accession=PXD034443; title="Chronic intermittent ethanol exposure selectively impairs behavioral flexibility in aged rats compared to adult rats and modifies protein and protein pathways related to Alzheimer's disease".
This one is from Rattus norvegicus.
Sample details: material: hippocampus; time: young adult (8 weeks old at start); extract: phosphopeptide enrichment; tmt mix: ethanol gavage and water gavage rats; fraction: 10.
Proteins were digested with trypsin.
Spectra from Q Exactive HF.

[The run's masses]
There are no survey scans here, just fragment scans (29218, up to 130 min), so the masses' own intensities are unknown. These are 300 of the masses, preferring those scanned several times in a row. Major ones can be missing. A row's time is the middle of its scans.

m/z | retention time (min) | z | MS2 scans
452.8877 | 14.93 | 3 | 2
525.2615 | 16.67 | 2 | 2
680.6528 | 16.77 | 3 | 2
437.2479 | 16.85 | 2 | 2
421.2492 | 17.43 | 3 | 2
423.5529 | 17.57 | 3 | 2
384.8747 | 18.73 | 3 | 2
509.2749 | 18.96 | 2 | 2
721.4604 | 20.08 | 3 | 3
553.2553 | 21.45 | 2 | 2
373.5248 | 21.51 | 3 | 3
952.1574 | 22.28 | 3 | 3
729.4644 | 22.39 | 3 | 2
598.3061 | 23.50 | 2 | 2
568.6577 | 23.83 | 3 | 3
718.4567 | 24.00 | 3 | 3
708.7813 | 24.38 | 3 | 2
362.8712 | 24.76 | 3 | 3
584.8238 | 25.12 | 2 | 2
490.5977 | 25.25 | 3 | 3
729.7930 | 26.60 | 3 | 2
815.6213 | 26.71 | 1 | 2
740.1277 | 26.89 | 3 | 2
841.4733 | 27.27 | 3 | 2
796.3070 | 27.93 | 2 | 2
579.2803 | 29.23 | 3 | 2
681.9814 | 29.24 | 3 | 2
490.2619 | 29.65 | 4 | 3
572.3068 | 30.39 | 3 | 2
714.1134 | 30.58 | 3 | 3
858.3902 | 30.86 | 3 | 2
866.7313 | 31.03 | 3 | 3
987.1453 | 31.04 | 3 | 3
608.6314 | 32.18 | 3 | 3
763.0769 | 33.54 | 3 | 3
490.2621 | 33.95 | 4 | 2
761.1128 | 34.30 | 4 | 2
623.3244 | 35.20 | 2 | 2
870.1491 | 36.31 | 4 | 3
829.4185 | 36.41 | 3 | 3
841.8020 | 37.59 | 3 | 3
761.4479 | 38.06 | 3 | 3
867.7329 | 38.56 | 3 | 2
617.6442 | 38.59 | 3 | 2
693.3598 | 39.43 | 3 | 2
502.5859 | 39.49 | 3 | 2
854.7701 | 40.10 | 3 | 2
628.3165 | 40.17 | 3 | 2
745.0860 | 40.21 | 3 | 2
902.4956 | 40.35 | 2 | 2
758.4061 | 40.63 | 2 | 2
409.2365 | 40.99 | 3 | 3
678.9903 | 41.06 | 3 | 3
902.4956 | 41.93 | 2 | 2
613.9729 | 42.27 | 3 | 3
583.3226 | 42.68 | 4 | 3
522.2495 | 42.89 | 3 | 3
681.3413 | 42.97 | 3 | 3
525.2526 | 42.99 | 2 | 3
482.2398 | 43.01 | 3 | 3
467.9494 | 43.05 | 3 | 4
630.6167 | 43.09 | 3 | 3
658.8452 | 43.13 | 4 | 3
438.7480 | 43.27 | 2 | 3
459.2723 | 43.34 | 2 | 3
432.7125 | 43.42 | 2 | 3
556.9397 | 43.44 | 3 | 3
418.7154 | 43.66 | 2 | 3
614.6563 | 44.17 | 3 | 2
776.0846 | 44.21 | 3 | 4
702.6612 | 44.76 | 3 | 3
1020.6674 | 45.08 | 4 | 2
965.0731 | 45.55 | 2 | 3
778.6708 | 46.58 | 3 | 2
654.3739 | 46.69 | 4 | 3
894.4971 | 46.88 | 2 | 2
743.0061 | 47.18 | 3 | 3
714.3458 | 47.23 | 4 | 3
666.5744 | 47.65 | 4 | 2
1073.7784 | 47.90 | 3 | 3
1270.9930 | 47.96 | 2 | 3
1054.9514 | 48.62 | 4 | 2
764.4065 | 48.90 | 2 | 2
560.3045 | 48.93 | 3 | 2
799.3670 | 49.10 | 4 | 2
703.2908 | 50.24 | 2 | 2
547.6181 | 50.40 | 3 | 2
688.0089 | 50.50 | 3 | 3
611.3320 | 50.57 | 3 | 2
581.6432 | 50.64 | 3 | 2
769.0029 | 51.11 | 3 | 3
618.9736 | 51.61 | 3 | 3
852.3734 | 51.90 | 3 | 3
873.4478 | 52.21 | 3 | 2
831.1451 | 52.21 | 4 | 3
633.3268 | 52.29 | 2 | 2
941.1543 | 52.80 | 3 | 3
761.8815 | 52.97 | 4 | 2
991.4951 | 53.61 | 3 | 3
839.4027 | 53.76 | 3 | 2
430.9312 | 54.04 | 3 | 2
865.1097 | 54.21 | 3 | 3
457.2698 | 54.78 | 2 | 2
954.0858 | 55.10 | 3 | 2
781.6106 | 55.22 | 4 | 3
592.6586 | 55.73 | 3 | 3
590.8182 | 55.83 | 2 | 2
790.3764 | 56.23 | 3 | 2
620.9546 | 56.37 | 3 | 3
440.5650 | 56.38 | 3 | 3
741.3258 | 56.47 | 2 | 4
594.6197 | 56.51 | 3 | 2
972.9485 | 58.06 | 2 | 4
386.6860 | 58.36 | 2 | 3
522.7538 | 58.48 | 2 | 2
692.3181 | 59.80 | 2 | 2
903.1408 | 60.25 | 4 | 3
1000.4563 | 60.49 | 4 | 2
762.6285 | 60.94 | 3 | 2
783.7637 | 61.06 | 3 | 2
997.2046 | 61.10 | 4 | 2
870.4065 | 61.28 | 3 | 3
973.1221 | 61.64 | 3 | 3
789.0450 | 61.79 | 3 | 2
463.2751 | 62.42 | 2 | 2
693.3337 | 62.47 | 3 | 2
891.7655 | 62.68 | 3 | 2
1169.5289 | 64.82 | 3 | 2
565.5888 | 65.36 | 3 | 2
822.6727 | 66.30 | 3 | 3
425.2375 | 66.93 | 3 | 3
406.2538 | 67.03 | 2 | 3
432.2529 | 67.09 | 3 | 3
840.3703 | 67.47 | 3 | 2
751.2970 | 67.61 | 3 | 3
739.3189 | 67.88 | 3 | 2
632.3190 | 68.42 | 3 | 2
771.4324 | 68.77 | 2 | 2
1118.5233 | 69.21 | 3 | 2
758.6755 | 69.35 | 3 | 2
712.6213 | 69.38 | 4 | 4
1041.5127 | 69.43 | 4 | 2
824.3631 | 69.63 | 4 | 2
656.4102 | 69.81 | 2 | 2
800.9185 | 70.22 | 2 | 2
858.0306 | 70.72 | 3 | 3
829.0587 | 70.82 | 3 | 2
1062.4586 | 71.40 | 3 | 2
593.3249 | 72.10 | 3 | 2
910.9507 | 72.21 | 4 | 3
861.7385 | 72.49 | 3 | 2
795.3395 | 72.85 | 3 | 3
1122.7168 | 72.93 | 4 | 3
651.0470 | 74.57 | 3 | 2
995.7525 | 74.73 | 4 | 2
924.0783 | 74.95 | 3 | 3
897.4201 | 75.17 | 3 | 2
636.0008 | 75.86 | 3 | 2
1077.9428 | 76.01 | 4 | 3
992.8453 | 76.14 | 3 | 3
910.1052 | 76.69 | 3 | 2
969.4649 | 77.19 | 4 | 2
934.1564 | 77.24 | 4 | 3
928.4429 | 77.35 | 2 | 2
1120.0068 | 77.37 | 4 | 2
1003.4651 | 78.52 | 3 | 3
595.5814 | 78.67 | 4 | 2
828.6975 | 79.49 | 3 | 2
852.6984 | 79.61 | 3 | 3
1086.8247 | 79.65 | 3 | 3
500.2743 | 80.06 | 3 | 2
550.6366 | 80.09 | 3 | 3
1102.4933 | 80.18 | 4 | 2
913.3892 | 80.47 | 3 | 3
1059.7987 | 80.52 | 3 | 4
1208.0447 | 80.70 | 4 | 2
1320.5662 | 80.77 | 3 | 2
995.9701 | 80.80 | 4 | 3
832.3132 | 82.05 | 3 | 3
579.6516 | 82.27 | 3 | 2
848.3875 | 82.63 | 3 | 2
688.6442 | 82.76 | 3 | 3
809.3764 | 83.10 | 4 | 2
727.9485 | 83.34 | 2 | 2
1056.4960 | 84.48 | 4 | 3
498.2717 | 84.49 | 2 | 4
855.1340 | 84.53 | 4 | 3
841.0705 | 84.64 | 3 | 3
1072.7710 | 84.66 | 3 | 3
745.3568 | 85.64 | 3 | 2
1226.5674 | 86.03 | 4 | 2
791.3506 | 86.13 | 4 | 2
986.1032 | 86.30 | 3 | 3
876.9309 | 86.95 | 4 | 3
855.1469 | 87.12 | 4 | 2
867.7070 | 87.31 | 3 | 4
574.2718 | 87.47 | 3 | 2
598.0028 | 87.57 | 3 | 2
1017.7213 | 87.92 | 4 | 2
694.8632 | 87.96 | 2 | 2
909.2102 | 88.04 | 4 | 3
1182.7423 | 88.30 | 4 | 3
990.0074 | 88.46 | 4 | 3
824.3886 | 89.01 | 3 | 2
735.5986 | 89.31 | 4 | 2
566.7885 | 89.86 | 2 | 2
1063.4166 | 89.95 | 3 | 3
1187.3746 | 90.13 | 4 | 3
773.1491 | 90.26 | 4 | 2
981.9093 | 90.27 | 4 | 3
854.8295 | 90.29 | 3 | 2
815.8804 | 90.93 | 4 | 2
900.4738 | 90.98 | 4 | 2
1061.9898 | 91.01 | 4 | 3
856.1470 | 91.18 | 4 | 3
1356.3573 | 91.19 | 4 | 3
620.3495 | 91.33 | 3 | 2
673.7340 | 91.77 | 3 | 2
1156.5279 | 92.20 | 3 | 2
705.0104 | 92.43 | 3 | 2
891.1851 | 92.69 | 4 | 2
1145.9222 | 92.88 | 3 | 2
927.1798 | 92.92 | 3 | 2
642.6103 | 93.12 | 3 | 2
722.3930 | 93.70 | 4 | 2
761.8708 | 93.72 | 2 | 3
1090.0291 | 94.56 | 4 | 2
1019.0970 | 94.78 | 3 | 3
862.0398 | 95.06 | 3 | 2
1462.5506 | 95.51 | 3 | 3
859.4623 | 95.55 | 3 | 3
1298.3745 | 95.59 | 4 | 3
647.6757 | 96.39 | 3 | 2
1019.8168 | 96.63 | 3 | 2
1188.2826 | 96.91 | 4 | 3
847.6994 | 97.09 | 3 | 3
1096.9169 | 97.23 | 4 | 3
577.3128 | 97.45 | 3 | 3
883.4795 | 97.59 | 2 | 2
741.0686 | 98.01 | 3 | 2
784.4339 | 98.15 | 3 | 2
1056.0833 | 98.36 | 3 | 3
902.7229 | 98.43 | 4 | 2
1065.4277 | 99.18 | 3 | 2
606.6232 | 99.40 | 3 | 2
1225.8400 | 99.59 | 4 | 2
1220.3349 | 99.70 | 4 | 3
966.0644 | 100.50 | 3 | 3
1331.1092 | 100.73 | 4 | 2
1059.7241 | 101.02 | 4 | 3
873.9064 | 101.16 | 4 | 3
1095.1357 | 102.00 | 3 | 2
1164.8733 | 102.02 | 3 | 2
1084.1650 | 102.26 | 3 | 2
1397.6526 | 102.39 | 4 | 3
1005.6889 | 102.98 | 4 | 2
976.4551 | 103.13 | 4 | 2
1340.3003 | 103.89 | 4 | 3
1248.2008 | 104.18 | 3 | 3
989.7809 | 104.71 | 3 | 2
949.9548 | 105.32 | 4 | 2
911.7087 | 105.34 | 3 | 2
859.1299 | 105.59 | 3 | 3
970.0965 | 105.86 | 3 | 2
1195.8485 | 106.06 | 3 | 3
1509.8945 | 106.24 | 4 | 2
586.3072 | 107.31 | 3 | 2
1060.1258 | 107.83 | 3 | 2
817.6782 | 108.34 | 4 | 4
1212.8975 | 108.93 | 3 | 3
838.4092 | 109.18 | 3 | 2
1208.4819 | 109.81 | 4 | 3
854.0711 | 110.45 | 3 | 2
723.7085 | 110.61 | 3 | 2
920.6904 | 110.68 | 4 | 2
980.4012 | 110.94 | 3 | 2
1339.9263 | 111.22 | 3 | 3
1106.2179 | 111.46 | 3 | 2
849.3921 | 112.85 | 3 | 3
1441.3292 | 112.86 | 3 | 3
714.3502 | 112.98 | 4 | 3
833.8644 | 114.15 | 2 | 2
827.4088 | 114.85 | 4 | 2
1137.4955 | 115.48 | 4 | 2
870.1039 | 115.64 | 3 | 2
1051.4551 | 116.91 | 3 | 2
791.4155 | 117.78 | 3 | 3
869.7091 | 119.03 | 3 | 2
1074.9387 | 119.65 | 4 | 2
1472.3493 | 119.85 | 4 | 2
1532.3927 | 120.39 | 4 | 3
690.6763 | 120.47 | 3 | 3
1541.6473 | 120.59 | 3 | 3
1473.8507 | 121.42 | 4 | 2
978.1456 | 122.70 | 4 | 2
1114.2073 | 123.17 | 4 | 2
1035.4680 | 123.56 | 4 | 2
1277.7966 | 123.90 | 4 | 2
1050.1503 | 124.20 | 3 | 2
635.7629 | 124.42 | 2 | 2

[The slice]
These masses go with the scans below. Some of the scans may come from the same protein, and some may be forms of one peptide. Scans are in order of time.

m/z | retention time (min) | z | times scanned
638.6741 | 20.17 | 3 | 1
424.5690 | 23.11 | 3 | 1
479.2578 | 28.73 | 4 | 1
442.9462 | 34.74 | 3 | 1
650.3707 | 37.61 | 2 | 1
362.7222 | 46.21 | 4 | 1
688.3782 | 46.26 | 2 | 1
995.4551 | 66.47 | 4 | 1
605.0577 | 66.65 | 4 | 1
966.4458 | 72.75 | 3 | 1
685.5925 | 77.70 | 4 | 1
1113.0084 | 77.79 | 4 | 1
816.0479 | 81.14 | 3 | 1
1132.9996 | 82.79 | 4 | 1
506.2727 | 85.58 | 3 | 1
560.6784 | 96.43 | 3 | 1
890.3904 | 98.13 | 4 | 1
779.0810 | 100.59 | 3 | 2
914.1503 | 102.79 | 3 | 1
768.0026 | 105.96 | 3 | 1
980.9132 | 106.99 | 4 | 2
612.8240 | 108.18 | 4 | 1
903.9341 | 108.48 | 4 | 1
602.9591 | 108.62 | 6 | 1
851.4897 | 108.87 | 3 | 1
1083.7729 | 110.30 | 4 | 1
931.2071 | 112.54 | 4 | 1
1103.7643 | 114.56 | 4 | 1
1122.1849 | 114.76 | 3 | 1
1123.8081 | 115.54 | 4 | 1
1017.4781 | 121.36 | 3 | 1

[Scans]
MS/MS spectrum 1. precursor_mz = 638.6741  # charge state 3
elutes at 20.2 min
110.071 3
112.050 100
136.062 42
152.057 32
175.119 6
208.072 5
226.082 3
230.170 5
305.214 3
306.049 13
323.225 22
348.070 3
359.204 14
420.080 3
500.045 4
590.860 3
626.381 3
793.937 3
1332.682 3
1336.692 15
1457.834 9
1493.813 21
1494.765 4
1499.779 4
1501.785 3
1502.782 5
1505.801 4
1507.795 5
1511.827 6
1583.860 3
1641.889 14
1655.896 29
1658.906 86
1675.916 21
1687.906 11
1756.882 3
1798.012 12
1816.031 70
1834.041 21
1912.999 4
Top candidate: [TMTpro]-K[TMTpro]SEVQAHS[Phospho]PSR [0.90]
Fragment matches: {"359.204": "y3", "1641.889": "b10-H3PO4", "1457.834": "b8-H3PO4", "175.119": "y1", "110.071": "H immonium", "590.860": "b5²⁺", "305.214": "whole tag", "626.381": "b6²⁺"}

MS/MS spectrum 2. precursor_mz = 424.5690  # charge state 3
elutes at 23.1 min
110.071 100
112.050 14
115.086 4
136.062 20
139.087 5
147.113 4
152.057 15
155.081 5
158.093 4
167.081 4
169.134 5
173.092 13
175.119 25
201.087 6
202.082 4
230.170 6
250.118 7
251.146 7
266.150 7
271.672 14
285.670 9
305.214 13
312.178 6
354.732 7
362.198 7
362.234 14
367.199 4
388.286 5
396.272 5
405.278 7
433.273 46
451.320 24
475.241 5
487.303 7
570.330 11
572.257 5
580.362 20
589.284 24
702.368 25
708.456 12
Top candidate: [TMTpro]-GAHLNYHR [0.99]
Fragment matches: {"110.071": "H immonium", "433.273": "b2", "702.368": "y5", "175.119": "y1", "589.284": "y4", "362.234": "b1", "305.214": "whole tag", "570.330": "b3", "285.670": "b3²⁺", "405.278": "a2", "312.178": "y2", "475.241": "y3", "572.257": "y4-NH3", "158.093": "y1-NH3"}

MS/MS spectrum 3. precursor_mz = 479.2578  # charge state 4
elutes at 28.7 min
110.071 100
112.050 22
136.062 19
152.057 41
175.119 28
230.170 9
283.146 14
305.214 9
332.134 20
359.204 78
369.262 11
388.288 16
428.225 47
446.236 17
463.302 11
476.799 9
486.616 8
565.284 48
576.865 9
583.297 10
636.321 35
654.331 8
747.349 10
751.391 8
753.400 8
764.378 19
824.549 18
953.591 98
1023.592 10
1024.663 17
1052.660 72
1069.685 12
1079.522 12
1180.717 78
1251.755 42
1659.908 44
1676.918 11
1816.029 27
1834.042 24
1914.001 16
Top candidate: [TMTpro]-K[TMTpro]SEVQAHS[Phospho]PSR [0.99]
Fragment matches: {"110.071": "H immonium", "953.591": "b3", "359.204": "y3", "1180.717": "b5", "1052.660": "b4", "565.284": "y5-H3PO4", "428.225": "y4-H3PO4", "1251.755": "b6", "636.321": "y6-H3PO4", "175.119": "y1", "332.134": "y5²⁺", "764.378": "y7-H3PO4", "824.549": "b2", "1024.663": "a4", "1914.001": "precursor", "283.146": "y5-H3PO4²⁺", "1079.522": "y10-H3PO4", "369.262": "b1²⁺", "305.214": "whole tag"}

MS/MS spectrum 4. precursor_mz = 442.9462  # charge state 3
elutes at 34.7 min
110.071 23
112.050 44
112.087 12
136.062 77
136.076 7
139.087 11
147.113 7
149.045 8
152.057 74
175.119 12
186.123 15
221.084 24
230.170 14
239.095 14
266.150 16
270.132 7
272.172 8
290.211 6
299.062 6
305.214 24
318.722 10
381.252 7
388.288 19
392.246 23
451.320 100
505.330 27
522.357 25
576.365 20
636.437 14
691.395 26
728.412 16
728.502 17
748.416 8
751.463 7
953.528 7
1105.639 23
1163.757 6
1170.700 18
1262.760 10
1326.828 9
Top candidate: [TMTpro]-SLAAATGK[TMTpro] [0.95]
Fragment matches: {"451.320": "y1", "505.330": "b2", "305.214": "whole tag", "392.246": "b1", "576.365": "b3", "1326.828": "precursor", "751.463": "y5"}

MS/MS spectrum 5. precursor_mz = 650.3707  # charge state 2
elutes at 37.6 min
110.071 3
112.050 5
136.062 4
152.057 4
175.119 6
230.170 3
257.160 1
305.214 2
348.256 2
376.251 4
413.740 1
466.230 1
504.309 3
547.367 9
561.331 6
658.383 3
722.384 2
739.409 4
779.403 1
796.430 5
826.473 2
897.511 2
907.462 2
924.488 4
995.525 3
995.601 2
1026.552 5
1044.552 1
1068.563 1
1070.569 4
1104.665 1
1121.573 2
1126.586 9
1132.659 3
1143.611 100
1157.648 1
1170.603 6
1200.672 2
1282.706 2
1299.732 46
Top candidate: [TMTpro]-AQGPPAAEVR [0.99]
Fragment matches: {"1299.732": "precursor", "175.119": "y1", "561.331": "b3", "796.430": "y8", "1026.552": "b8", "924.488": "y9", "376.251": "b1", "739.409": "y7", "504.309": "b2", "658.383": "b4", "305.214": "whole tag", "722.384": "y7-NH3", "826.473": "b6", "897.511": "b7", "348.256": "a1", "907.462": "y9-NH3", "779.403": "y8-NH3", "257.160": "y2-NH3"}

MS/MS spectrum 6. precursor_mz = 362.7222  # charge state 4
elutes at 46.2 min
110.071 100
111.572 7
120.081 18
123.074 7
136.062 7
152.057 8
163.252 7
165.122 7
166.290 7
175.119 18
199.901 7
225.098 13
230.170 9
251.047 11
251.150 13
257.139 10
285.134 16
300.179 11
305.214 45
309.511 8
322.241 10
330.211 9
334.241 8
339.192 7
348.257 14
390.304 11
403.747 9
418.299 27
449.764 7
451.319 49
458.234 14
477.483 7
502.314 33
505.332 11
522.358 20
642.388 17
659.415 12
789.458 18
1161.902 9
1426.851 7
Top candidate: [TMTpro]-LSHFHAK[TMTpro] [0.99]
Fragment matches: {"110.071": "H immonium", "451.319": "y1", "305.214": "whole tag", "418.299": "b1", "522.358": "y2", "120.081": "F immonium", "789.458": "b4", "642.388": "b3", "285.134": "internal HF", "225.098": "internal SH", "659.415": "y3", "505.332": "b2", "390.304": "a1", "257.139": "internal HF-CO", "403.747": "y4²⁺", "330.211": "y3²⁺", "309.511": "b5³⁺"}

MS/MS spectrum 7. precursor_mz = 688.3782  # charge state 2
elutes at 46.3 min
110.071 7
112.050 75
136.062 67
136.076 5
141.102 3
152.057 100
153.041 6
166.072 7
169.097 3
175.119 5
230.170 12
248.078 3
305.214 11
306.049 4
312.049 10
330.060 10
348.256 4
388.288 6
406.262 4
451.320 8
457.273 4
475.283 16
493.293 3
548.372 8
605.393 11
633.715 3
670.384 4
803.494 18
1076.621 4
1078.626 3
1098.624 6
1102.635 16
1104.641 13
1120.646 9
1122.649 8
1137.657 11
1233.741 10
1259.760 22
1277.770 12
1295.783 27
Top candidate: [TMTpro]-TS[Phospho]PTGPK[TMTpro] [0.90]
Fragment matches: {"803.494": "y5", "475.283": "b2-H3PO4", "305.214": "whole tag", "605.393": "y3", "548.372": "y2", "451.320": "y1", "406.262": "b1"}

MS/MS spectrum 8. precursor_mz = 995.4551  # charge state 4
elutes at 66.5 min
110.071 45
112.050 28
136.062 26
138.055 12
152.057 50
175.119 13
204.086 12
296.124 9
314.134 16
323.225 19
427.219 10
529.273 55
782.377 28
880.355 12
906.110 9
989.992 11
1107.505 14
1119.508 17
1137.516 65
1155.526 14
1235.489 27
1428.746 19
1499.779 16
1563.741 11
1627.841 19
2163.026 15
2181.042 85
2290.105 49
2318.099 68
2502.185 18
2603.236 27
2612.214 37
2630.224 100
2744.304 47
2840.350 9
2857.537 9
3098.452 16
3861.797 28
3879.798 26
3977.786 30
Top candidate: [TMTpro]-PPAHEAGYSTLAQSYTSDHPSELPEEPSS[Phospho]PQER [0.75]; alternatively [TMTpro]-PPAHEAGYSTLAQSYTSDHPSELPEEPS[Phospho]SPQER [0.15]
The site of the modification is ambiguous.
Fragment matches, taking the likeliest candidate: {"2181.042": "b18", "2318.099": "b19", "1137.516": "y10-H3PO4", "529.273": "y4", "2290.105": "a19", "2744.304": "b23", "110.071": "H immonium", "782.377": "y7-H3PO4", "1235.489": "y10", "1627.841": "b13", "1428.746": "b11", "2502.185": "b21", "314.134": "internal PSE", "1499.779": "b12", "2163.026": "b18-H2O", "175.119": "y1", "880.355": "y7", "1563.741": "y14-H3PO4", "989.992": "b16²⁺", "427.219": "internal PSEL", "296.124": "internal PSE-H2O"}

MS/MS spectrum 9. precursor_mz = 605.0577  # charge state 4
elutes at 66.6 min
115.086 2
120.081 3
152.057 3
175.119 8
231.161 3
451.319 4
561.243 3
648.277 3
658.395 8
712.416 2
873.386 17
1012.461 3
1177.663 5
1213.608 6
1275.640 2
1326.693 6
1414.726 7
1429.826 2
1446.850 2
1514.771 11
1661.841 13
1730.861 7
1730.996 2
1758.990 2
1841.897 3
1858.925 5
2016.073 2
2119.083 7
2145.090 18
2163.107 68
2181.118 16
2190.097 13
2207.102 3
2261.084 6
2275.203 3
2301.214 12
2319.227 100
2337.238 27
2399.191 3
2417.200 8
Top candidate: [TMTpro]-RQS[Phospho]FTSLALRPQSPC[Carbamidomethyl]ER [0.90]; alternatively [TMTpro]-RQSFTS[Phospho]LALRPQSPC[Carbamidomethyl]ER [0.05]
The site of the modification is ambiguous.
Fragment matches, taking the likeliest candidate: {"873.386": "y7", "1661.841": "y14", "1514.771": "y13", "2417.200": "precursor", "658.395": "b3-H3PO4", "175.119": "y1", "1730.861": "y15-H3PO4", "1326.693": "y11", "1213.608": "y10", "1858.925": "y16-H3PO4", "1177.663": "b8-H3PO4", "1012.461": "y8-NH3", "561.243": "y4", "648.277": "y5", "231.161": "b1²⁺", "120.081": "F immonium", "1275.640": "b8", "1758.990": "b13-H3PO4", "2016.073": "b15-H3PO4", "1446.850": "b10-H3PO4"}

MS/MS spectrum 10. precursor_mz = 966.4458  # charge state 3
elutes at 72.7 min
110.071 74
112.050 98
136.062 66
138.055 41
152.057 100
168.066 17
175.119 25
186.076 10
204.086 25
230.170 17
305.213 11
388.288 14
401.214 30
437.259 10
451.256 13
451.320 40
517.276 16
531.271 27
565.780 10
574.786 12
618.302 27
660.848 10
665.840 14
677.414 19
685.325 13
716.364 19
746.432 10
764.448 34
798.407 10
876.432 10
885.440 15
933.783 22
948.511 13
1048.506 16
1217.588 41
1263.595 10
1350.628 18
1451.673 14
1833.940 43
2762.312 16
Top candidate: [TMTpro]-GTLTSHC[Carbamidomethyl]SSLTSSQYSLTGGS[Phospho]PER [0.85]; alternatively [TMTpro]-GTLTSHC[Carbamidomethyl]SSLTSSQYSLT[Phospho]GGSPER [0.10]
The site of the modification is ambiguous.
Fragment matches, taking the likeliest candidate: {"110.071": "H immonium", "1217.588": "b9-H2O", "764.448": "b5", "401.214": "y3", "531.271": "b7²⁺", "618.302": "b9²⁺", "175.119": "y1", "933.783": "precursor-H3PO4³⁺", "716.364": "b11-H2O²⁺", "677.414": "b4", "1350.628": "y13-H3PO4", "1048.506": "y10-H3PO4", "885.440": "y9-H3PO4", "1451.673": "y14-H3PO4", "665.840": "b10-H2O²⁺", "451.256": "b6²⁺", "685.325": "y7-H3PO4", "574.786": "b8²⁺", "305.213": "whole tag", "1263.595": "y12-H3PO4", "876.432": "b14²⁺", "746.432": "b5-H2O", "798.407": "y8-H3PO4", "565.780": "b8-H2O²⁺"}

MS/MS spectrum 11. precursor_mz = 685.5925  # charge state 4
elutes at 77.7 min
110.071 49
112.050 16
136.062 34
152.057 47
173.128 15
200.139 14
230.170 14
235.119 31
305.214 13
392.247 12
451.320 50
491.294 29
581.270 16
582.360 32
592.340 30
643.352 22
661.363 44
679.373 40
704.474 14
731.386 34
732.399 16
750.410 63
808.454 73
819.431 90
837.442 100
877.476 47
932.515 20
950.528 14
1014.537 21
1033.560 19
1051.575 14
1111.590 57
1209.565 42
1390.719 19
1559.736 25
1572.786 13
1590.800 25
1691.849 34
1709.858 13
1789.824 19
Top candidate: [TMTpro]-WTSASLTEAAAHPHS[Phospho]PEMK[TMTpro] [0.99]
Fragment matches: {"837.442": "b5", "819.431": "b5-H2O", "808.454": "y4", "750.410": "b4", "1111.590": "y7-H3PO4", "451.320": "y1", "110.071": "H immonium", "877.476": "y5-H3PO4", "661.363": "b3-H2O", "1209.565": "y7", "679.373": "b3", "731.386": "y11-H3PO4²⁺", "1691.849": "y13-H3PO4", "582.360": "y2", "235.119": "internal HP", "592.340": "b2", "491.294": "b1", "1559.736": "y11", "1590.800": "y12-H3PO4", "1014.537": "y6-H3PO4", "932.515": "b6-H2O", "1033.560": "b7-H2O", "1390.719": "y10-H3PO4", "1789.824": "y13", "732.399": "b4-H2O", "1051.575": "b7", "950.528": "b6", "305.214": "whole tag"}

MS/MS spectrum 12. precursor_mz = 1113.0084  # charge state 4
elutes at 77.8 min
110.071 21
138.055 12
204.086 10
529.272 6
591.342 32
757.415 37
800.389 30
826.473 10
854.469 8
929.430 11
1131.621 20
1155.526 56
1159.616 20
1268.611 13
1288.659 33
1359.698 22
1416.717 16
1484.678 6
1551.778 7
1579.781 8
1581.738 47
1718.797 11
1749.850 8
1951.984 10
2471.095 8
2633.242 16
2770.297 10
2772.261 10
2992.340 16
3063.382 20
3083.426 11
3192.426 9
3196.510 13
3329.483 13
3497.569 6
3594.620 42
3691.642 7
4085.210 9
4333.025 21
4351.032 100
Top candidate: [TMTpro]-ASQPS[Phospho]PPAHEAGYSTLAQSYTSDHPSELPEEPSSPQER [0.99]
Fragment matches: {"1155.526": "y10", "1581.738": "y14", "3594.620": "y33", "757.415": "b5-H3PO4", "1288.659": "b10-H3PO4", "591.342": "b3", "800.389": "y7", "1359.698": "b11-H3PO4", "110.071": "H immonium", "1159.616": "b9-H3PO4", "3063.382": "y28", "1416.717": "b12-H3PO4", "2633.242": "b23-H3PO4", "2992.340": "y27", "1268.611": "y11", "3329.483": "y30", "3196.510": "b28-H3PO4", "1718.797": "y15", "3083.426": "b27-H3PO4", "929.430": "y8", "2772.261": "y25", "1951.984": "b17-H3PO4", "2770.297": "b24-H3PO4", "3192.426": "y29", "1579.781": "b13-H3PO4", "854.469": "b6-H3PO4", "2471.095": "y22", "529.272": "y4", "1484.678": "y13", "3497.569": "y32"}

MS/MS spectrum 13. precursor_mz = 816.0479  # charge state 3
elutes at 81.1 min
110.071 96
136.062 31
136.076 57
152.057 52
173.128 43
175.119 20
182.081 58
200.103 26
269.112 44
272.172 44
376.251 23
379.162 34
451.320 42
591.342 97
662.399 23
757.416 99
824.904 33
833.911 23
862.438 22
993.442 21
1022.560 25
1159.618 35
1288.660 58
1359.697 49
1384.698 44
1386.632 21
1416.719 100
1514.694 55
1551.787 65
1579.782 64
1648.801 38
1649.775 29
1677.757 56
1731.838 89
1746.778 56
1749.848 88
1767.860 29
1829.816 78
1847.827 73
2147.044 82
Top candidate: [TMTpro]-ASQPS[Phospho]PPAHEAGYSTLAQSY [0.99]
Fragment matches: {"1416.719": "b12-H3PO4", "757.416": "b5-H3PO4", "591.342": "b3", "110.071": "H immonium", "1847.827": "b15-H2O", "1579.782": "b13-H3PO4", "1288.660": "b10-H3PO4", "182.081": "y1", "136.076": "Y immonium", "1746.778": "b14-H2O", "1677.757": "b13", "1514.694": "b12", "1359.697": "b11-H3PO4", "269.112": "y2", "1159.618": "b9-H3PO4", "379.162": "y3-H2O", "1767.860": "b15-H3PO4", "200.103": "internal AQ", "1022.560": "b8-H3PO4", "833.911": "b14-H3PO4²⁺", "376.251": "b1", "1386.632": "b10"}

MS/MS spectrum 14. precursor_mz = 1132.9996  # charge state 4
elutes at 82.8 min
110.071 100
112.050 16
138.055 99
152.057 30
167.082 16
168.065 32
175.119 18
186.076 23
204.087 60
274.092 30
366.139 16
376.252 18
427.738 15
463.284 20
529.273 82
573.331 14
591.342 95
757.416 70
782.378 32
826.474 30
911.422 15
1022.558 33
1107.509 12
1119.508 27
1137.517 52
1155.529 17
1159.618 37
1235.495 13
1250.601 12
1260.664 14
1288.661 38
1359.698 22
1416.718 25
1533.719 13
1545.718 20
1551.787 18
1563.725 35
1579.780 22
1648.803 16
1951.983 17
Relative to scan 12, this peptide measures about 79.96 Da heavier. Shared peaks include scan 12's b3 and y4. Shifted by that mass: scan 12's y10 to 1235.495.
Top candidate: [TMTpro]-ASQPS[Phospho]PPAHEAGYSTLAQSYTSDHPSELPEEPSS[Phospho]PQER [0.70]; alternatively [TMTpro]-ASQPS[Phospho]PPAHEAGYSTLAQSYTSDHPSELPEEPS[Phospho]SPQER [0.20]
The site of the modification is ambiguous.
Fragment matches, taking the likeliest candidate: {"110.071": "H immonium", "591.342": "b3", "529.273": "y4", "757.416": "b5-H3PO4", "1137.517": "y10-H3PO4", "1288.661": "b10-H3PO4", "1159.618": "b9-H3PO4", "1563.725": "y14-H3PO4", "1022.558": "b8-H3PO4", "782.378": "y7-H3PO4", "1416.718": "b12-H3PO4", "1359.698": "b11-H3PO4", "1579.780": "b13-H3PO4", "463.284": "b2", "376.252": "b1", "175.119": "y1", "1951.983": "b17-H3PO4", "911.422": "y8-H3PO4", "573.331": "b3-H2O", "1235.495": "y10", "1250.601": "y11-H3PO4"}

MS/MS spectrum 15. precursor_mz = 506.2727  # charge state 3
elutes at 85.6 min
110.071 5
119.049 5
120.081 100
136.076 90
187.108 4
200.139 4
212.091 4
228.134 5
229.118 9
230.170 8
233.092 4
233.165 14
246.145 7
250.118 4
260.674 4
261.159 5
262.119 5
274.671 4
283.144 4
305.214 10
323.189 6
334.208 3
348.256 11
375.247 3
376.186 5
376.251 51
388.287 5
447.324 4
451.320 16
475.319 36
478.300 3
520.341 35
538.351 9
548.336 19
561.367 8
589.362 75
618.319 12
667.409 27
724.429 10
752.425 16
Top candidate: [TMTpro]-AVNYFS[Phospho]K[TMTpro] [0.99]
Fragment matches: {"120.081": "F immonium", "136.076": "Y immonium", "589.362": "b3", "376.251": "b1", "475.319": "b2", "520.341": "y2-H3PO4", "667.409": "y3-H3PO4", "451.320": "y1", "752.425": "b4", "618.319": "y2", "348.256": "a1", "724.429": "a4", "305.214": "whole tag", "561.367": "a3", "260.674": "y2-H3PO4²⁺", "447.324": "a2", "334.208": "y3-H3PO4²⁺"}

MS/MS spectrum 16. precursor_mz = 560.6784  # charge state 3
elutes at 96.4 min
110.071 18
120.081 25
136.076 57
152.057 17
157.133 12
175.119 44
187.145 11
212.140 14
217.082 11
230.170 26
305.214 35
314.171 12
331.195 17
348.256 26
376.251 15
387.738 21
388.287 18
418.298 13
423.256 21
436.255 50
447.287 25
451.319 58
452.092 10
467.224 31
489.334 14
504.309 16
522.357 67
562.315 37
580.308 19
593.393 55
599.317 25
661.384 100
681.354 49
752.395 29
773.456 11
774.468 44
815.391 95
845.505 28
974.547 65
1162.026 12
Top candidate: [TMTpro]-QEVLAELAAK[TMTpro] [0.99]
Fragment matches: {"661.384": "b3", "522.357": "y2", "974.547": "b6", "451.319": "y1", "593.393": "y3", "774.468": "b4", "562.315": "b2", "305.214": "whole tag", "845.505": "b5", "314.171": "internal LAE"}

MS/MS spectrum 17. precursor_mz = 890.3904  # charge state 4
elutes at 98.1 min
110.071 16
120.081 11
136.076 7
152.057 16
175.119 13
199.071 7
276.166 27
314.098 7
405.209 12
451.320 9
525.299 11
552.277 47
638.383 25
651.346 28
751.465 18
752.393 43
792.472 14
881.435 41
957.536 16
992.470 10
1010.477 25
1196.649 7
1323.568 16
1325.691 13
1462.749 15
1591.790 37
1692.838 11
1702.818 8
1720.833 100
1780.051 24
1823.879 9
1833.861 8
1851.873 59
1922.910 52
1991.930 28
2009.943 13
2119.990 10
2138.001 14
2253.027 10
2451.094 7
Top candidate: [TMTpro]-YGLLTNTEEHEEMASQDS[Phospho]EEETVFETR [0.95]; alternatively [TMTpro]-YGLLTNTEEHEEMAS[Phospho]QDSEEETVFETR [0.05]
The site of the modification is ambiguous.
Fragment matches, taking the likeliest candidate: {"1720.833": "b12", "1851.873": "b13", "1922.910": "b14", "552.277": "y4", "752.393": "y6", "881.435": "y7", "1591.790": "b11", "1991.930": "b15-H2O", "651.346": "y5", "276.166": "y2", "638.383": "b3", "1010.477": "y8", "751.465": "b4", "110.071": "H immonium", "1323.568": "y11-H3PO4", "1462.749": "b10", "2138.001": "b16", "2009.943": "b15", "175.119": "y1", "1325.691": "b9", "405.209": "y3", "1692.838": "a12", "525.299": "b2", "120.081": "F immonium", "2119.990": "b16-H2O", "992.470": "y8-H2O", "2253.027": "b17", "1823.879": "a13", "1702.818": "b12-H2O", "1833.861": "b13-H2O", "136.076": "Y immonium", "1196.649": "b8", "2451.094": "b19-H3PO4"}

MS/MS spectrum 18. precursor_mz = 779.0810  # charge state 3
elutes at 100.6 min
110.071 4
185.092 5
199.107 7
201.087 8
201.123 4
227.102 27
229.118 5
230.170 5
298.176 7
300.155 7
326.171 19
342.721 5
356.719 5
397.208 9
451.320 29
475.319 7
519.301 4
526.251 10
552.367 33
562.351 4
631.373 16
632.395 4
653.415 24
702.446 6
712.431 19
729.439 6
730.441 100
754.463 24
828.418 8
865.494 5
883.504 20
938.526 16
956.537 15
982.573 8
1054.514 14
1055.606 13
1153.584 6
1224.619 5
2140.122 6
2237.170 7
Top candidate: [TMTpro]-GLSS[Phospho]VPEVAEVETTTK[TMTpro] [0.98]
Fragment matches: {"730.441": "b5-H3PO4", "552.367": "y2", "451.320": "y1", "227.102": "internal PE", "754.463": "y4", "653.415": "y3", "883.504": "y5", "326.171": "internal VPE", "631.373": "b4-H3PO4", "956.537": "b7-H3PO4", "1054.514": "b7", "1055.606": "b8-H3PO4", "526.251": "internal PEVAE", "397.208": "internal PEVA", "201.087": "internal AE", "828.418": "b5", "982.573": "y6", "199.107": "internal PE-CO", "475.319": "b2", "300.155": "internal EVA", "1153.584": "b8", "1224.619": "b9", "865.494": "y5-H2O", "229.118": "internal EV", "201.123": "internal LS", "562.351": "b3"}

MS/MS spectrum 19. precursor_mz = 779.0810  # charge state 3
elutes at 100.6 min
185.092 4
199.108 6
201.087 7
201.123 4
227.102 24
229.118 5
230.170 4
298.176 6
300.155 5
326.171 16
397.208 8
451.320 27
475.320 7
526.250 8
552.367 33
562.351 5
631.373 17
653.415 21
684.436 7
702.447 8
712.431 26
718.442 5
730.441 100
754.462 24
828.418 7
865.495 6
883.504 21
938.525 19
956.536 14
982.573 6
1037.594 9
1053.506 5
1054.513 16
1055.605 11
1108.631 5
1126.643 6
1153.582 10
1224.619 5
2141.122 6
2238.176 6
Same precursor as scan 18 and at about the same time. The peaks in common include that scan's b8, b9, y1, y2, y3, y4, y5 and y6.
Top candidate: [TMTpro]-GLSS[Phospho]VPEVAEVETTTK[TMTpro] [0.98]
Fragment matches: {"730.441": "b5-H3PO4", "552.367": "y2", "451.320": "y1", "227.102": "internal PE", "754.462": "y4", "883.504": "y5", "653.415": "y3", "631.373": "b4-H3PO4", "326.171": "internal VPE", "1054.513": "b7", "956.536": "b7-H3PO4", "1055.605": "b8-H3PO4", "1153.582": "b8", "397.208": "internal PEVA", "526.250": "internal PEVAE", "828.418": "b5", "201.087": "internal AE", "475.320": "b2", "865.495": "y5-H2O", "1126.643": "b9-H3PO4", "982.573": "y6", "199.108": "internal PE-CO", "300.155": "internal EVA", "562.351": "b3", "229.118": "internal EV", "1224.619": "b9", "201.123": "internal LS"}

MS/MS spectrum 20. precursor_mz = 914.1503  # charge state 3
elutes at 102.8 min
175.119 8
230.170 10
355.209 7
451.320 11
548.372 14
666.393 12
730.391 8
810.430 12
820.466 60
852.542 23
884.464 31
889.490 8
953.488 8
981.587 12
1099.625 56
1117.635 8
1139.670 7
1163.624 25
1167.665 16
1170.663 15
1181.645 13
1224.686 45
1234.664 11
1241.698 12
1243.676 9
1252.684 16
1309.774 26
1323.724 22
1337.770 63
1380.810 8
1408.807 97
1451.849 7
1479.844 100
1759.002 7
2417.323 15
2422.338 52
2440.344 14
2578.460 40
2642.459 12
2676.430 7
Top candidate: [TMTpro]-K[TMTpro]DEWGLAAPIS[Phospho]PGPLTPM[Oxidation]R [0.99]
Fragment matches: {"1479.844": "b8", "1408.807": "b7", "1337.770": "b6", "820.466": "y8-CH4SO", "1224.686": "b5", "884.464": "y8", "1309.774": "a6", "1163.624": "y11-H3PO4", "852.542": "b2", "1167.665": "b4", "981.587": "b3", "666.393": "y6-CH4SO", "1234.664": "y12-H3PO4", "1380.810": "a7", "730.391": "y6", "175.119": "y1", "953.488": "y9-H3PO4", "1451.849": "a8", "1139.670": "a4", "355.209": "y3-CH4SO", "1759.002": "b11-H3PO4"}

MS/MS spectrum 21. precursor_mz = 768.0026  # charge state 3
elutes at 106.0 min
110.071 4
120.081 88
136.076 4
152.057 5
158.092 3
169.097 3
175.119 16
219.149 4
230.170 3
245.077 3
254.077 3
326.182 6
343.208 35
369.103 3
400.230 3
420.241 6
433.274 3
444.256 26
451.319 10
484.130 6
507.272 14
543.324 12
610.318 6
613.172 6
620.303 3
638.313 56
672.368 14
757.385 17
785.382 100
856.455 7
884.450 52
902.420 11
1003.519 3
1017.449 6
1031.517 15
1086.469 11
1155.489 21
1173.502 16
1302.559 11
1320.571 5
Top candidate: [TMTpro]-DSMFVFSS[Phospho]DDDEVTPAR [0.90]; alternatively [TMTpro]-DSMFVFS[Phospho]SDDDEVTPAR [0.10]
The site of the modification is ambiguous.
Fragment matches, taking the likeliest candidate: {"785.382": "b4", "120.081": "F immonium", "638.313": "b3", "884.450": "b5", "343.208": "y3", "444.256": "y4", "757.385": "a4", "175.119": "y1", "1173.502": "y11-H3PO4", "1031.517": "b6", "672.368": "y6", "507.272": "b2", "543.324": "y5", "902.420": "y8", "1086.469": "y10-H3PO4", "856.455": "a5", "1017.449": "y9", "420.241": "b1", "610.318": "a3", "326.182": "y3-NH3", "1320.571": "y12-H3PO4", "169.097": "internal PA", "620.303": "b3-H2O", "245.077": "internal DE", "1003.519": "a6", "158.092": "y1-NH3"}

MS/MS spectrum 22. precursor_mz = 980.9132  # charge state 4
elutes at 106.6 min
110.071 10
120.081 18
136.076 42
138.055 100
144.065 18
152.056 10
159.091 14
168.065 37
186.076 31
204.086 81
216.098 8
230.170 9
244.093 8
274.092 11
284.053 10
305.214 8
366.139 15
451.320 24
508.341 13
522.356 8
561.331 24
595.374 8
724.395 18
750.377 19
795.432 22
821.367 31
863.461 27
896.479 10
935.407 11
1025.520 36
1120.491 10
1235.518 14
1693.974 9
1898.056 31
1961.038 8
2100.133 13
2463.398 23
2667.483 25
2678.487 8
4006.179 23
Top candidate: not identified

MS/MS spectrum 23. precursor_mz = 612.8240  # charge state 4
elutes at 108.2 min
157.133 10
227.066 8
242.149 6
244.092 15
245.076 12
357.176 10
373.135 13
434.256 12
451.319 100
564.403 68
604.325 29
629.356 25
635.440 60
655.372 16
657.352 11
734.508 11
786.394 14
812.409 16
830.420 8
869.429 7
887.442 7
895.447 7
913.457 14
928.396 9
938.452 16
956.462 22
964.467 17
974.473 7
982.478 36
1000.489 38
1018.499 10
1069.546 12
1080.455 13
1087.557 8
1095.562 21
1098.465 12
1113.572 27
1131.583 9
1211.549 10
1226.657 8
Top candidate: [TMTpro]-ETS[Phospho]PETSLIQDEVALK[TMTpro] [0.80]; alternatively [TMTpro]-ET[Phospho]SPETSLIQDEVALK[TMTpro] [0.15]
The site of the modification is ambiguous.
Fragment matches, taking the likeliest candidate: {"451.319": "y1", "564.403": "y2", "635.440": "y3", "604.325": "b3-H3PO4", "244.092": "internal QD", "373.135": "internal QDE", "1098.465": "b7-H2O", "245.076": "internal DE", "434.256": "b1", "734.508": "y4", "1018.499": "b7-H3PO4", "357.176": "internal IQD", "1211.549": "b8-H2O", "928.396": "b5", "1131.583": "b8-H3PO4", "830.420": "b5-H3PO4", "227.066": "internal DE-H2O", "242.149": "internal IQ"}

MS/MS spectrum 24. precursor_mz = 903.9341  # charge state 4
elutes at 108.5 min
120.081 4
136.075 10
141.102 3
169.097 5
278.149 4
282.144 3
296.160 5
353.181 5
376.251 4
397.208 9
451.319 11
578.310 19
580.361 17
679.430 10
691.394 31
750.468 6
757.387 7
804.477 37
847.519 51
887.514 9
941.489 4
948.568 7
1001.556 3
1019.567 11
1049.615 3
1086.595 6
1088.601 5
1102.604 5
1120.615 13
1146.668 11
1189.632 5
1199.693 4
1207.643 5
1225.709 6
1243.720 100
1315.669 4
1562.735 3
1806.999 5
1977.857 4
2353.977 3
Top candidate: [TMTpro]-ASDILTNTSGS[Phospho]MDEGDDYLPPTTPAVEK[TMTpro] [0.80]; alternatively [TMTpro]-ASDILTNTSGSMDEGDDY[Phospho]LPPTTPAVEK[TMTpro] [0.15]; alternatively [TMTpro]-ASDILTNTS[Phospho]GSMDEGDDYLPPTTPAVEK[TMTpro] [0.05]
The site of the modification is ambiguous.
Fragment matches, taking the likeliest candidate: {"1243.720": "y9", "847.519": "y5", "804.477": "b5", "691.394": "b4", "578.310": "b3", "580.361": "y2", "1120.615": "b8", "1146.668": "y8", "1019.567": "b7", "451.319": "y1", "679.430": "y3", "136.075": "Y immonium", "887.514": "b6-H2O", "397.208": "internal PPTT", "948.568": "y6", "750.468": "y4", "1225.709": "y9-H2O", "1189.632": "b9-H2O", "1102.604": "b8-H2O", "296.160": "internal PPT", "169.097": "internal PA", "1207.643": "b9", "278.149": "internal PPT-H2O", "376.251": "b1", "1001.556": "b7-H2O", "141.102": "internal PA-CO", "1049.615": "y7"}

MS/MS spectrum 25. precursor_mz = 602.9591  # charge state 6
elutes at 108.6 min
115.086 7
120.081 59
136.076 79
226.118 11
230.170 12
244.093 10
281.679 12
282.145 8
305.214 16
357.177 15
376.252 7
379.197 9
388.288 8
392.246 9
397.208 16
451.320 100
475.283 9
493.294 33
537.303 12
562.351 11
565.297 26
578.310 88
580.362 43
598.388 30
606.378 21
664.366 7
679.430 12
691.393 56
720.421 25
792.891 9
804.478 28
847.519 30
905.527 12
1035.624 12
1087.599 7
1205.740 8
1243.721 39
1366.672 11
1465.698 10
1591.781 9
Top candidate: [TMTpro]-ASDILTNTSGSMDEGDDY[Phospho]LPPTTPAVEK[TMTpro] [0.25]; alternatively [TMTpro]-ASDILTNTSGS[Phospho]MDEGDDYLPPTTPAVEK[TMTpro] [0.20]; alternatively [TMTpro]-ASDILTNTS[Phospho]GSMDEGDDYLPPTTPAVEK[TMTpro] [0.20]; alternatively [TMTpro]-ASDILTNT[Phospho]SGSMDEGDDYLPPTTPAVEK[TMTpro] [0.20]
The site of the modification is ambiguous.
Fragment matches, taking the likeliest candidate: {"451.320": "y1", "578.310": "b3", "136.076": "Y immonium", "691.393": "b4", "580.362": "y2", "1243.721": "y9", "847.519": "y5", "804.478": "b5", "565.297": "internal PPTTPA", "397.208": "internal PPTT", "305.214": "whole tag", "281.679": "y2-H2O²⁺", "679.430": "y3", "905.527": "b6", "562.351": "y2-H2O", "376.252": "b1"}

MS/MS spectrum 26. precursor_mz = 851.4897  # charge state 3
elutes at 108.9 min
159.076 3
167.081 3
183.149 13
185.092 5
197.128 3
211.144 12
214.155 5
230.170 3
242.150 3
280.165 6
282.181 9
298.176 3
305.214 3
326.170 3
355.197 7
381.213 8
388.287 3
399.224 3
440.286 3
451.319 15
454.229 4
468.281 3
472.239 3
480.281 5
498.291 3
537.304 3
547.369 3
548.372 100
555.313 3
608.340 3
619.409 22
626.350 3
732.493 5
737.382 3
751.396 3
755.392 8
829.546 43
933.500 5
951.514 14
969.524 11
Top candidate: QITEPSITVPSIGLSAEPLAPK[TMTpro] [0.90]
Fragment matches: {"548.372": "y2", "829.546": "y5", "619.409": "y3", "451.319": "y1", "951.514": "b9-H2O", "183.149": "internal PL-CO", "211.144": "internal PL", "969.524": "b9", "282.181": "internal PLA", "355.197": "internal PSIG", "280.165": "internal PSI-H2O", "214.155": "a2", "732.493": "y4", "185.092": "internal PS", "454.229": "b4-H2O", "472.239": "b4", "298.176": "internal PSI", "468.281": "internal PSIGL", "498.291": "internal PSITV", "305.214": "whole tag", "197.128": "internal VP", "167.081": "internal PS-H2O", "242.150": "b2", "555.313": "internal PSIGLS", "326.170": "b3-NH3", "751.396": "b7-H2O", "399.224": "internal PSIT", "159.076": "internal SA"}

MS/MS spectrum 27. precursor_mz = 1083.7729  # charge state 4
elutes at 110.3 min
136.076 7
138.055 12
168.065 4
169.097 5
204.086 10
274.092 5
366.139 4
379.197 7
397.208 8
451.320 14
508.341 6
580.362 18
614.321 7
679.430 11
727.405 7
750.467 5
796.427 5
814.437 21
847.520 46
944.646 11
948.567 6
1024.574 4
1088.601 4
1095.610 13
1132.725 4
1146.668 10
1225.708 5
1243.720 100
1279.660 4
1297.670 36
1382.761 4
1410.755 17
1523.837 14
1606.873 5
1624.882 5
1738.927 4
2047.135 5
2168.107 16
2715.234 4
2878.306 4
Top candidate: [TMTpro]-GHDLSPLASDILTNTS[Phospho]GSMDEGDDYLPPTTPAVEK[TMTpro] [0.35]; alternatively [TMTpro]-GHDLSPLASDILTNTSGS[Phospho]MDEGDDYLPPTTPAVEK[TMTpro] [0.35]; alternatively [TMTpro]-GHDLSPLASDILTNT[Phospho]SGSMDEGDDYLPPTTPAVEK[TMTpro] [0.25]
The site of the modification is ambiguous.
Fragment matches, taking the likeliest candidate: {"1243.720": "y9", "847.520": "y5", "1297.670": "b10", "814.437": "b5", "580.362": "y2", "1410.755": "b11", "1523.837": "b12", "451.320": "y1", "1095.610": "b8", "679.430": "y3", "1146.668": "y8", "397.208": "internal PPTT", "727.405": "b4", "136.076": "Y immonium", "614.321": "b3", "948.567": "y6", "1225.708": "y9-H2O", "1606.873": "b13-H2O", "750.467": "y4", "169.097": "internal PA", "1624.882": "b13", "796.427": "b5-H2O", "2878.306": "b25-H3PO4", "1024.574": "b7", "1738.927": "b14", "2715.234": "b24-H3PO4", "1279.660": "b10-H2O", "1382.761": "a11"}

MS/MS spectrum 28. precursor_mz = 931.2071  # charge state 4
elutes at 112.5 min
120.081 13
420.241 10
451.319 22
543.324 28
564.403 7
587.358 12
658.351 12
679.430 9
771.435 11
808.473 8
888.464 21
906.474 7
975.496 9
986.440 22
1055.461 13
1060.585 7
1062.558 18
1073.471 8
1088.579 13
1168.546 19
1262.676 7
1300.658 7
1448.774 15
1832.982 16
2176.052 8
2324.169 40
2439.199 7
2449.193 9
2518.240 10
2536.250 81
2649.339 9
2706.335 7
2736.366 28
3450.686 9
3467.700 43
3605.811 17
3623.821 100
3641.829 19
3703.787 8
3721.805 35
Top candidate: [TMTpro]-RGS[Phospho]WDSLPDTSSTDRLDSVSIGSFLDTVAPR [0.98]
Fragment matches: {"2536.250": "y24", "2324.169": "y22", "3721.805": "precursor", "543.324": "y5", "2736.366": "y26", "986.440": "b5", "888.464": "b5-H3PO4", "1168.546": "b7-H2O", "1062.558": "y10", "1832.982": "y17", "1448.774": "y14", "120.081": "F immonium", "1055.461": "b6-H2O", "1088.579": "b7-H3PO4", "658.351": "y6", "587.358": "b3-H3PO4", "771.435": "y7", "2518.240": "y24-H2O", "2649.339": "y25", "975.496": "b6-H3PO4", "2449.193": "b20-H3PO4", "2176.052": "b17-H3PO4", "1073.471": "b6", "1262.676": "y12", "2439.199": "y23", "1300.658": "b9-H3PO4", "2706.335": "b23-H3PO4"}

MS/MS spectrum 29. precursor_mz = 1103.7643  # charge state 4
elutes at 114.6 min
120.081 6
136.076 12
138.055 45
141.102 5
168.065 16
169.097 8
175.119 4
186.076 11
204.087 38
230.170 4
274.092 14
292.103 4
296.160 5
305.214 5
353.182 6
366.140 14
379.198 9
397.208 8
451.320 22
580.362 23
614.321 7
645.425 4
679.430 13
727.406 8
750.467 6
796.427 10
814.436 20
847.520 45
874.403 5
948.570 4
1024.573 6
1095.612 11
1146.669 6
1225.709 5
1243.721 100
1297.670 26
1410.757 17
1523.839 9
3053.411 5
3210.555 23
Top candidate: [TMTpro]-GHDLSPLASDILTNTS[Phospho]GS[Phospho]MDEGDDYLPPTTPAVEK[TMTpro] [0.20]; alternatively [TMTpro]-GHDLSPLASDILT[Phospho]NTS[Phospho]GSMDEGDDYLPPTTPAVEK[TMTpro] [0.10]; alternatively [TMTpro]-GHDLSPLASDILT[Phospho]NTSGS[Phospho]MDEGDDYLPPTTPAVEK[TMTpro] [0.10]; alternatively [TMTpro]-GHDLSPLASDILTNTS[Phospho]GSMDEGDDY[Phospho]LPPTTPAVEK[TMTpro] [0.10]
The site of the modification is ambiguous.
Fragment matches, taking the likeliest candidate: {"1243.721": "y9", "847.520": "y5", "1297.670": "b10", "580.362": "y2", "451.320": "y1", "814.436": "b5", "1410.757": "b11", "679.430": "y3", "136.076": "Y immonium", "1095.612": "b8", "796.427": "b5-H2O", "1523.839": "b12", "397.208": "internal PPTT", "169.097": "internal PA", "727.406": "b4", "614.321": "b3", "1146.669": "y8", "1024.573": "b7", "750.467": "y4", "141.102": "internal PA-CO", "305.214": "whole tag", "1225.709": "y9-H2O", "296.160": "internal PPT", "948.570": "y6"}

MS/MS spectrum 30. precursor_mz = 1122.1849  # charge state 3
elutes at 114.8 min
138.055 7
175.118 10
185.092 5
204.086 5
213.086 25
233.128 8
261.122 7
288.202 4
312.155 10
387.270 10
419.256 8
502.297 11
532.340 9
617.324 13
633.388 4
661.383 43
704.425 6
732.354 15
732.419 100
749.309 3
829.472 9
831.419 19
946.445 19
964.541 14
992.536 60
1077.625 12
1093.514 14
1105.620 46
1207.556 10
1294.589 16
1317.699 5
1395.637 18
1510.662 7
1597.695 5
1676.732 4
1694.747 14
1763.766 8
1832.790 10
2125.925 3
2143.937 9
Top candidate: [TMTpro]-NLEAPYIPDVSS[Phospho]PSDTSNFDVDDDVLR [0.90]; alternatively [TMTpro]-NLEAPYIPDVS[Phospho]SPSDTSNFDVDDDVLR [0.05]
The site of the modification is ambiguous.
Fragment matches, taking the likeliest candidate: {"732.419": "b4", "992.536": "b6", "1105.620": "b7", "661.383": "b3", "213.086": "internal PD", "946.445": "y8", "831.419": "y7", "1395.637": "y12", "1294.589": "y11", "732.354": "y6", "1694.747": "y15", "964.541": "a6", "1093.514": "y9", "617.324": "y5", "1077.625": "a7", "502.297": "y4", "1207.556": "y10", "387.270": "y3", "312.155": "internal PDV", "175.118": "y1", "532.340": "b2", "829.472": "b5", "233.128": "internal PY-CO", "419.256": "b1", "1763.766": "y16-H3PO4", "1510.662": "y13", "261.122": "internal PY", "704.425": "a4", "1317.699": "b9", "185.092": "internal PS", "1597.695": "y14", "1676.732": "y15-H2O", "288.202": "y2", "633.388": "a3"}

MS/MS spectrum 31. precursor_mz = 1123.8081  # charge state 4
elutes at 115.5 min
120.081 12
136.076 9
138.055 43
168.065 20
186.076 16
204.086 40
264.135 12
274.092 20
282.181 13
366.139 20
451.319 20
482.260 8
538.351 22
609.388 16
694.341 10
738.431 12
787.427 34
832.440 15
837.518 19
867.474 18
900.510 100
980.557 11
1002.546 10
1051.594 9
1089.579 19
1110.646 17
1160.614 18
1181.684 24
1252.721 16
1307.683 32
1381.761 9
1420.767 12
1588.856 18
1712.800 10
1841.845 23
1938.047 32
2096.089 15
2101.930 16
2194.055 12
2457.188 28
Top candidate: [TMTpro]-DQPAALPLAAEETVNLPPS[Phospho]PPPS[Phospho]PASEQTAALEEASK[TMTpro] [0.55]; alternatively [TMTpro]-DQPAALPLAAEETVNLPPS[Phospho]PPPSPAS[Phospho]EQTAALEEASK[TMTpro] [0.15]; alternatively [TMTpro]-DQPAALPLAAEETVNLPPSPPPS[Phospho]PAS[Phospho]EQTAALEEASK[TMTpro] [0.05]; alternatively [TMTpro]-DQPAALPLAAEETVNLPPS[Phospho]PPPSPASEQT[Phospho]AALEEASK[TMTpro] [0.05]
The site of the modification is ambiguous.
Fragment matches, taking the likeliest candidate: {"900.510": "b6", "787.427": "b5", "1938.047": "b16", "2457.188": "y21-H3PO4", "1181.684": "b9", "538.351": "y2", "451.319": "y1", "867.474": "y5", "1110.646": "b8", "609.388": "y3", "1252.721": "b10", "2096.089": "y18-H3PO4", "282.181": "internal ALP", "2194.055": "y18", "738.431": "y4", "980.557": "y6", "1381.761": "b11", "1051.594": "y7", "482.260": "internal PLAAE"}

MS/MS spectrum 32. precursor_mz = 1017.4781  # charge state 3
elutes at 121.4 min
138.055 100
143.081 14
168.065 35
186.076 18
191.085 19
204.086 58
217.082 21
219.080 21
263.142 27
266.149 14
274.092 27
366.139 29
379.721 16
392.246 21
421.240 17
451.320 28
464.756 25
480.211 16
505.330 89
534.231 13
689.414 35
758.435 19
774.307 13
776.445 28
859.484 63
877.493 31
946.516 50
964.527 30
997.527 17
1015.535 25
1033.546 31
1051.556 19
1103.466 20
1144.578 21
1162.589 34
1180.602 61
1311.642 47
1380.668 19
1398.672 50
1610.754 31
Top candidate: [TMTpro]-SLPSSTSSEMSPDPTS[Phospho]PVSEILSSML [0.65]; alternatively [TMTpro]-SLPSSTSSEMSPDPTSPVS[Phospho]EILSSML [0.15]; alternatively [TMTpro]-SLPSSTSSEMSPDPTSPVSEILS[Phospho]SML [0.15]; alternatively [TMTpro]-SLPSSTSSEMSPDPTSPVSEILSS[Phospho]ML [0.05]
The site of the modification is ambiguous.
Fragment matches, taking the likeliest candidate: {"505.330": "b2", "859.484": "b6-H2O", "1180.602": "b9", "946.516": "b7-H2O", "1398.672": "b11", "1311.642": "b10", "689.414": "b4", "1162.589": "b9-H2O", "877.493": "b6", "1610.754": "b13", "1033.546": "b8-H2O", "964.527": "b7", "776.445": "b5", "263.142": "y2", "219.080": "internal MS", "392.246": "b1", "217.082": "internal SE", "758.435": "b5-H2O", "191.085": "internal MS-CO", "1051.556": "b8", "1380.668": "b11-H2O"}

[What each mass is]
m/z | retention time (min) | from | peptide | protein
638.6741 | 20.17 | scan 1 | [TMTpro]-K[TMTpro]SEVQAHS[Phospho]PSR | a variant or close relative of Map2
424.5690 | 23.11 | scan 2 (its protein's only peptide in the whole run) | [TMTpro]-GAHLNYHR | Slc25a51 (rests on one peptide)
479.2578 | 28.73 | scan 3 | [TMTpro]-K[TMTpro]SEVQAHS[Phospho]PSR | a variant or close relative of Map2
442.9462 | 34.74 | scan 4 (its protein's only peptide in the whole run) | [TMTpro]-SLAAATGK[TMTpro] | Sst (rests on one peptide)
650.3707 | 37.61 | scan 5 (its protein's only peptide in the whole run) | [TMTpro]-AQGPPAAEVR | Gdap1 (rests on one peptide)
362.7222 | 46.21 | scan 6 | [TMTpro]-LSHFHAK[TMTpro] | Gpt
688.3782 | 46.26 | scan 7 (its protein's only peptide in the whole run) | [TMTpro]-TS[Phospho]PTGPK[TMTpro] | Mapre3 (rests on one peptide)
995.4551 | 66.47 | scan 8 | [TMTpro]-PPAHEAGYSTLAQSYTSDHPSELPEEPSS[Phospho]PQER (site uncertain) | Map2
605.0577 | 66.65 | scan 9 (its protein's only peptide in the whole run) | [TMTpro]-RQS[Phospho]FTSLALRPQSPC[Carbamidomethyl]ER (site uncertain) | Ank3 (or a close relative) (rests on one peptide)
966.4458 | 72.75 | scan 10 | [TMTpro]-GTLTSHC[Carbamidomethyl]SSLTSSQYSLTGGS[Phospho]PER (site uncertain) | Lurap1
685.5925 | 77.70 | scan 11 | [TMTpro]-WTSASLTEAAAHPHS[Phospho]PEMK[TMTpro] | Map2
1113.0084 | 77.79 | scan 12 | [TMTpro]-ASQPS[Phospho]PPAHEAGYSTLAQSYTSDHPSELPEEPSSPQER | Map2
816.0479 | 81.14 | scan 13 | [TMTpro]-ASQPS[Phospho]PPAHEAGYSTLAQSY | Map2
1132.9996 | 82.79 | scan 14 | [TMTpro]-ASQPS[Phospho]PPAHEAGYSTLAQSYTSDHPSELPEEPSS[Phospho]PQER (site uncertain) | Map2
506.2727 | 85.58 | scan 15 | [TMTpro]-AVNYFS[Phospho]K[TMTpro] | Cltc
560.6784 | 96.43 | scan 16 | [TMTpro]-QEVLAELAAK[TMTpro] | Gpt
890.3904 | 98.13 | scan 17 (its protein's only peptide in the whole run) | [TMTpro]-YGLLTNTEEHEEMASQDS[Phospho]EEETVFETR (site uncertain) | Fam174c (rests on one peptide)
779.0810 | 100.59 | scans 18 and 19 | [TMTpro]-GLSS[Phospho]VPEVAEVETTTK[TMTpro] | Map2
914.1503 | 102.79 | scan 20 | [TMTpro]-K[TMTpro]DEWGLAAPIS[Phospho]PGPLTPM[Oxidation]R | Map2
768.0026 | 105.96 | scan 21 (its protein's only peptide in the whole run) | [TMTpro]-DSMFVFSS[Phospho]DDDEVTPAR (site uncertain) | Sesn1 (rests on one peptide)
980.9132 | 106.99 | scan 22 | unassigned | -
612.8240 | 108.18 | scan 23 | [TMTpro]-ETS[Phospho]PETSLIQDEVALK[TMTpro] (site uncertain) | Map2
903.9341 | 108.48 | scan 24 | [TMTpro]-ASDILTNTSGS[Phospho]MDEGDDYLPPTTPAVEK[TMTpro] (site uncertain) | Map2
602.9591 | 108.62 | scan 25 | [TMTpro]-ASDILTNTSGSMDEGDDY[Phospho]LPPTTPAVEK[TMTpro] (site uncertain) | Map2
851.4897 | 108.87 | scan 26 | QITEPSITVPSIGLSAEPLAPK[TMTpro] | Map2
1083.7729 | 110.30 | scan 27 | [TMTpro]-GHDLSPLASDILTNTS[Phospho]GSMDEGDDYLPPTTPAVEK[TMTpro] (site uncertain) | Map2
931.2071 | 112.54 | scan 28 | [TMTpro]-RGS[Phospho]WDSLPDTSSTDRLDSVSIGSFLDTVAPR | Lurap1
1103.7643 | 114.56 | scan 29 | [TMTpro]-GHDLSPLASDILTNTS[Phospho]GS[Phospho]MDEGDDYLPPTTPAVEK[TMTpro] (only a guess) | Map2, if the peptide is right
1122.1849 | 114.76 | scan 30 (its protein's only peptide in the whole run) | [TMTpro]-NLEAPYIPDVSS[Phospho]PSDTSNFDVDDDVLR (site uncertain) | Cdc42bpb (rests on one peptide)
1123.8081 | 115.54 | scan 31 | [TMTpro]-DQPAALPLAAEETVNLPPS[Phospho]PPPS[Phospho]PASEQTAALEEASK[TMTpro] (site uncertain) | a variant or close relative of Map2
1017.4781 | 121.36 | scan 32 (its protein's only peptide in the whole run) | [TMTpro]-SLPSSTSSEMSPDPTS[Phospho]PVSEILSSML (site uncertain) | Ankfn1 (rests on one peptide)

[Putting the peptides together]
- Scans 1, 3, 8, 11, 12, 13, 14, 18, 19, 20, 23, 24, 25, 26, 27 and 31: 12 peptides of Microtubule-associated protein 2 (Map2, P15146) or of its close relatives. Scan 29 may belong here too.
- Scans 6 and 16: 2 peptides of Alanine aminotransferase 1 (Gpt, P25409). These scans cover residues 380-389 and 484-490 of its 496 residues.
- Scans 10 and 28: 2 peptides of Leucine rich adaptor protein 1 (Lurap1, D4A8G3). These scans cover residues 98-121 and 124-154 of its 239 residues.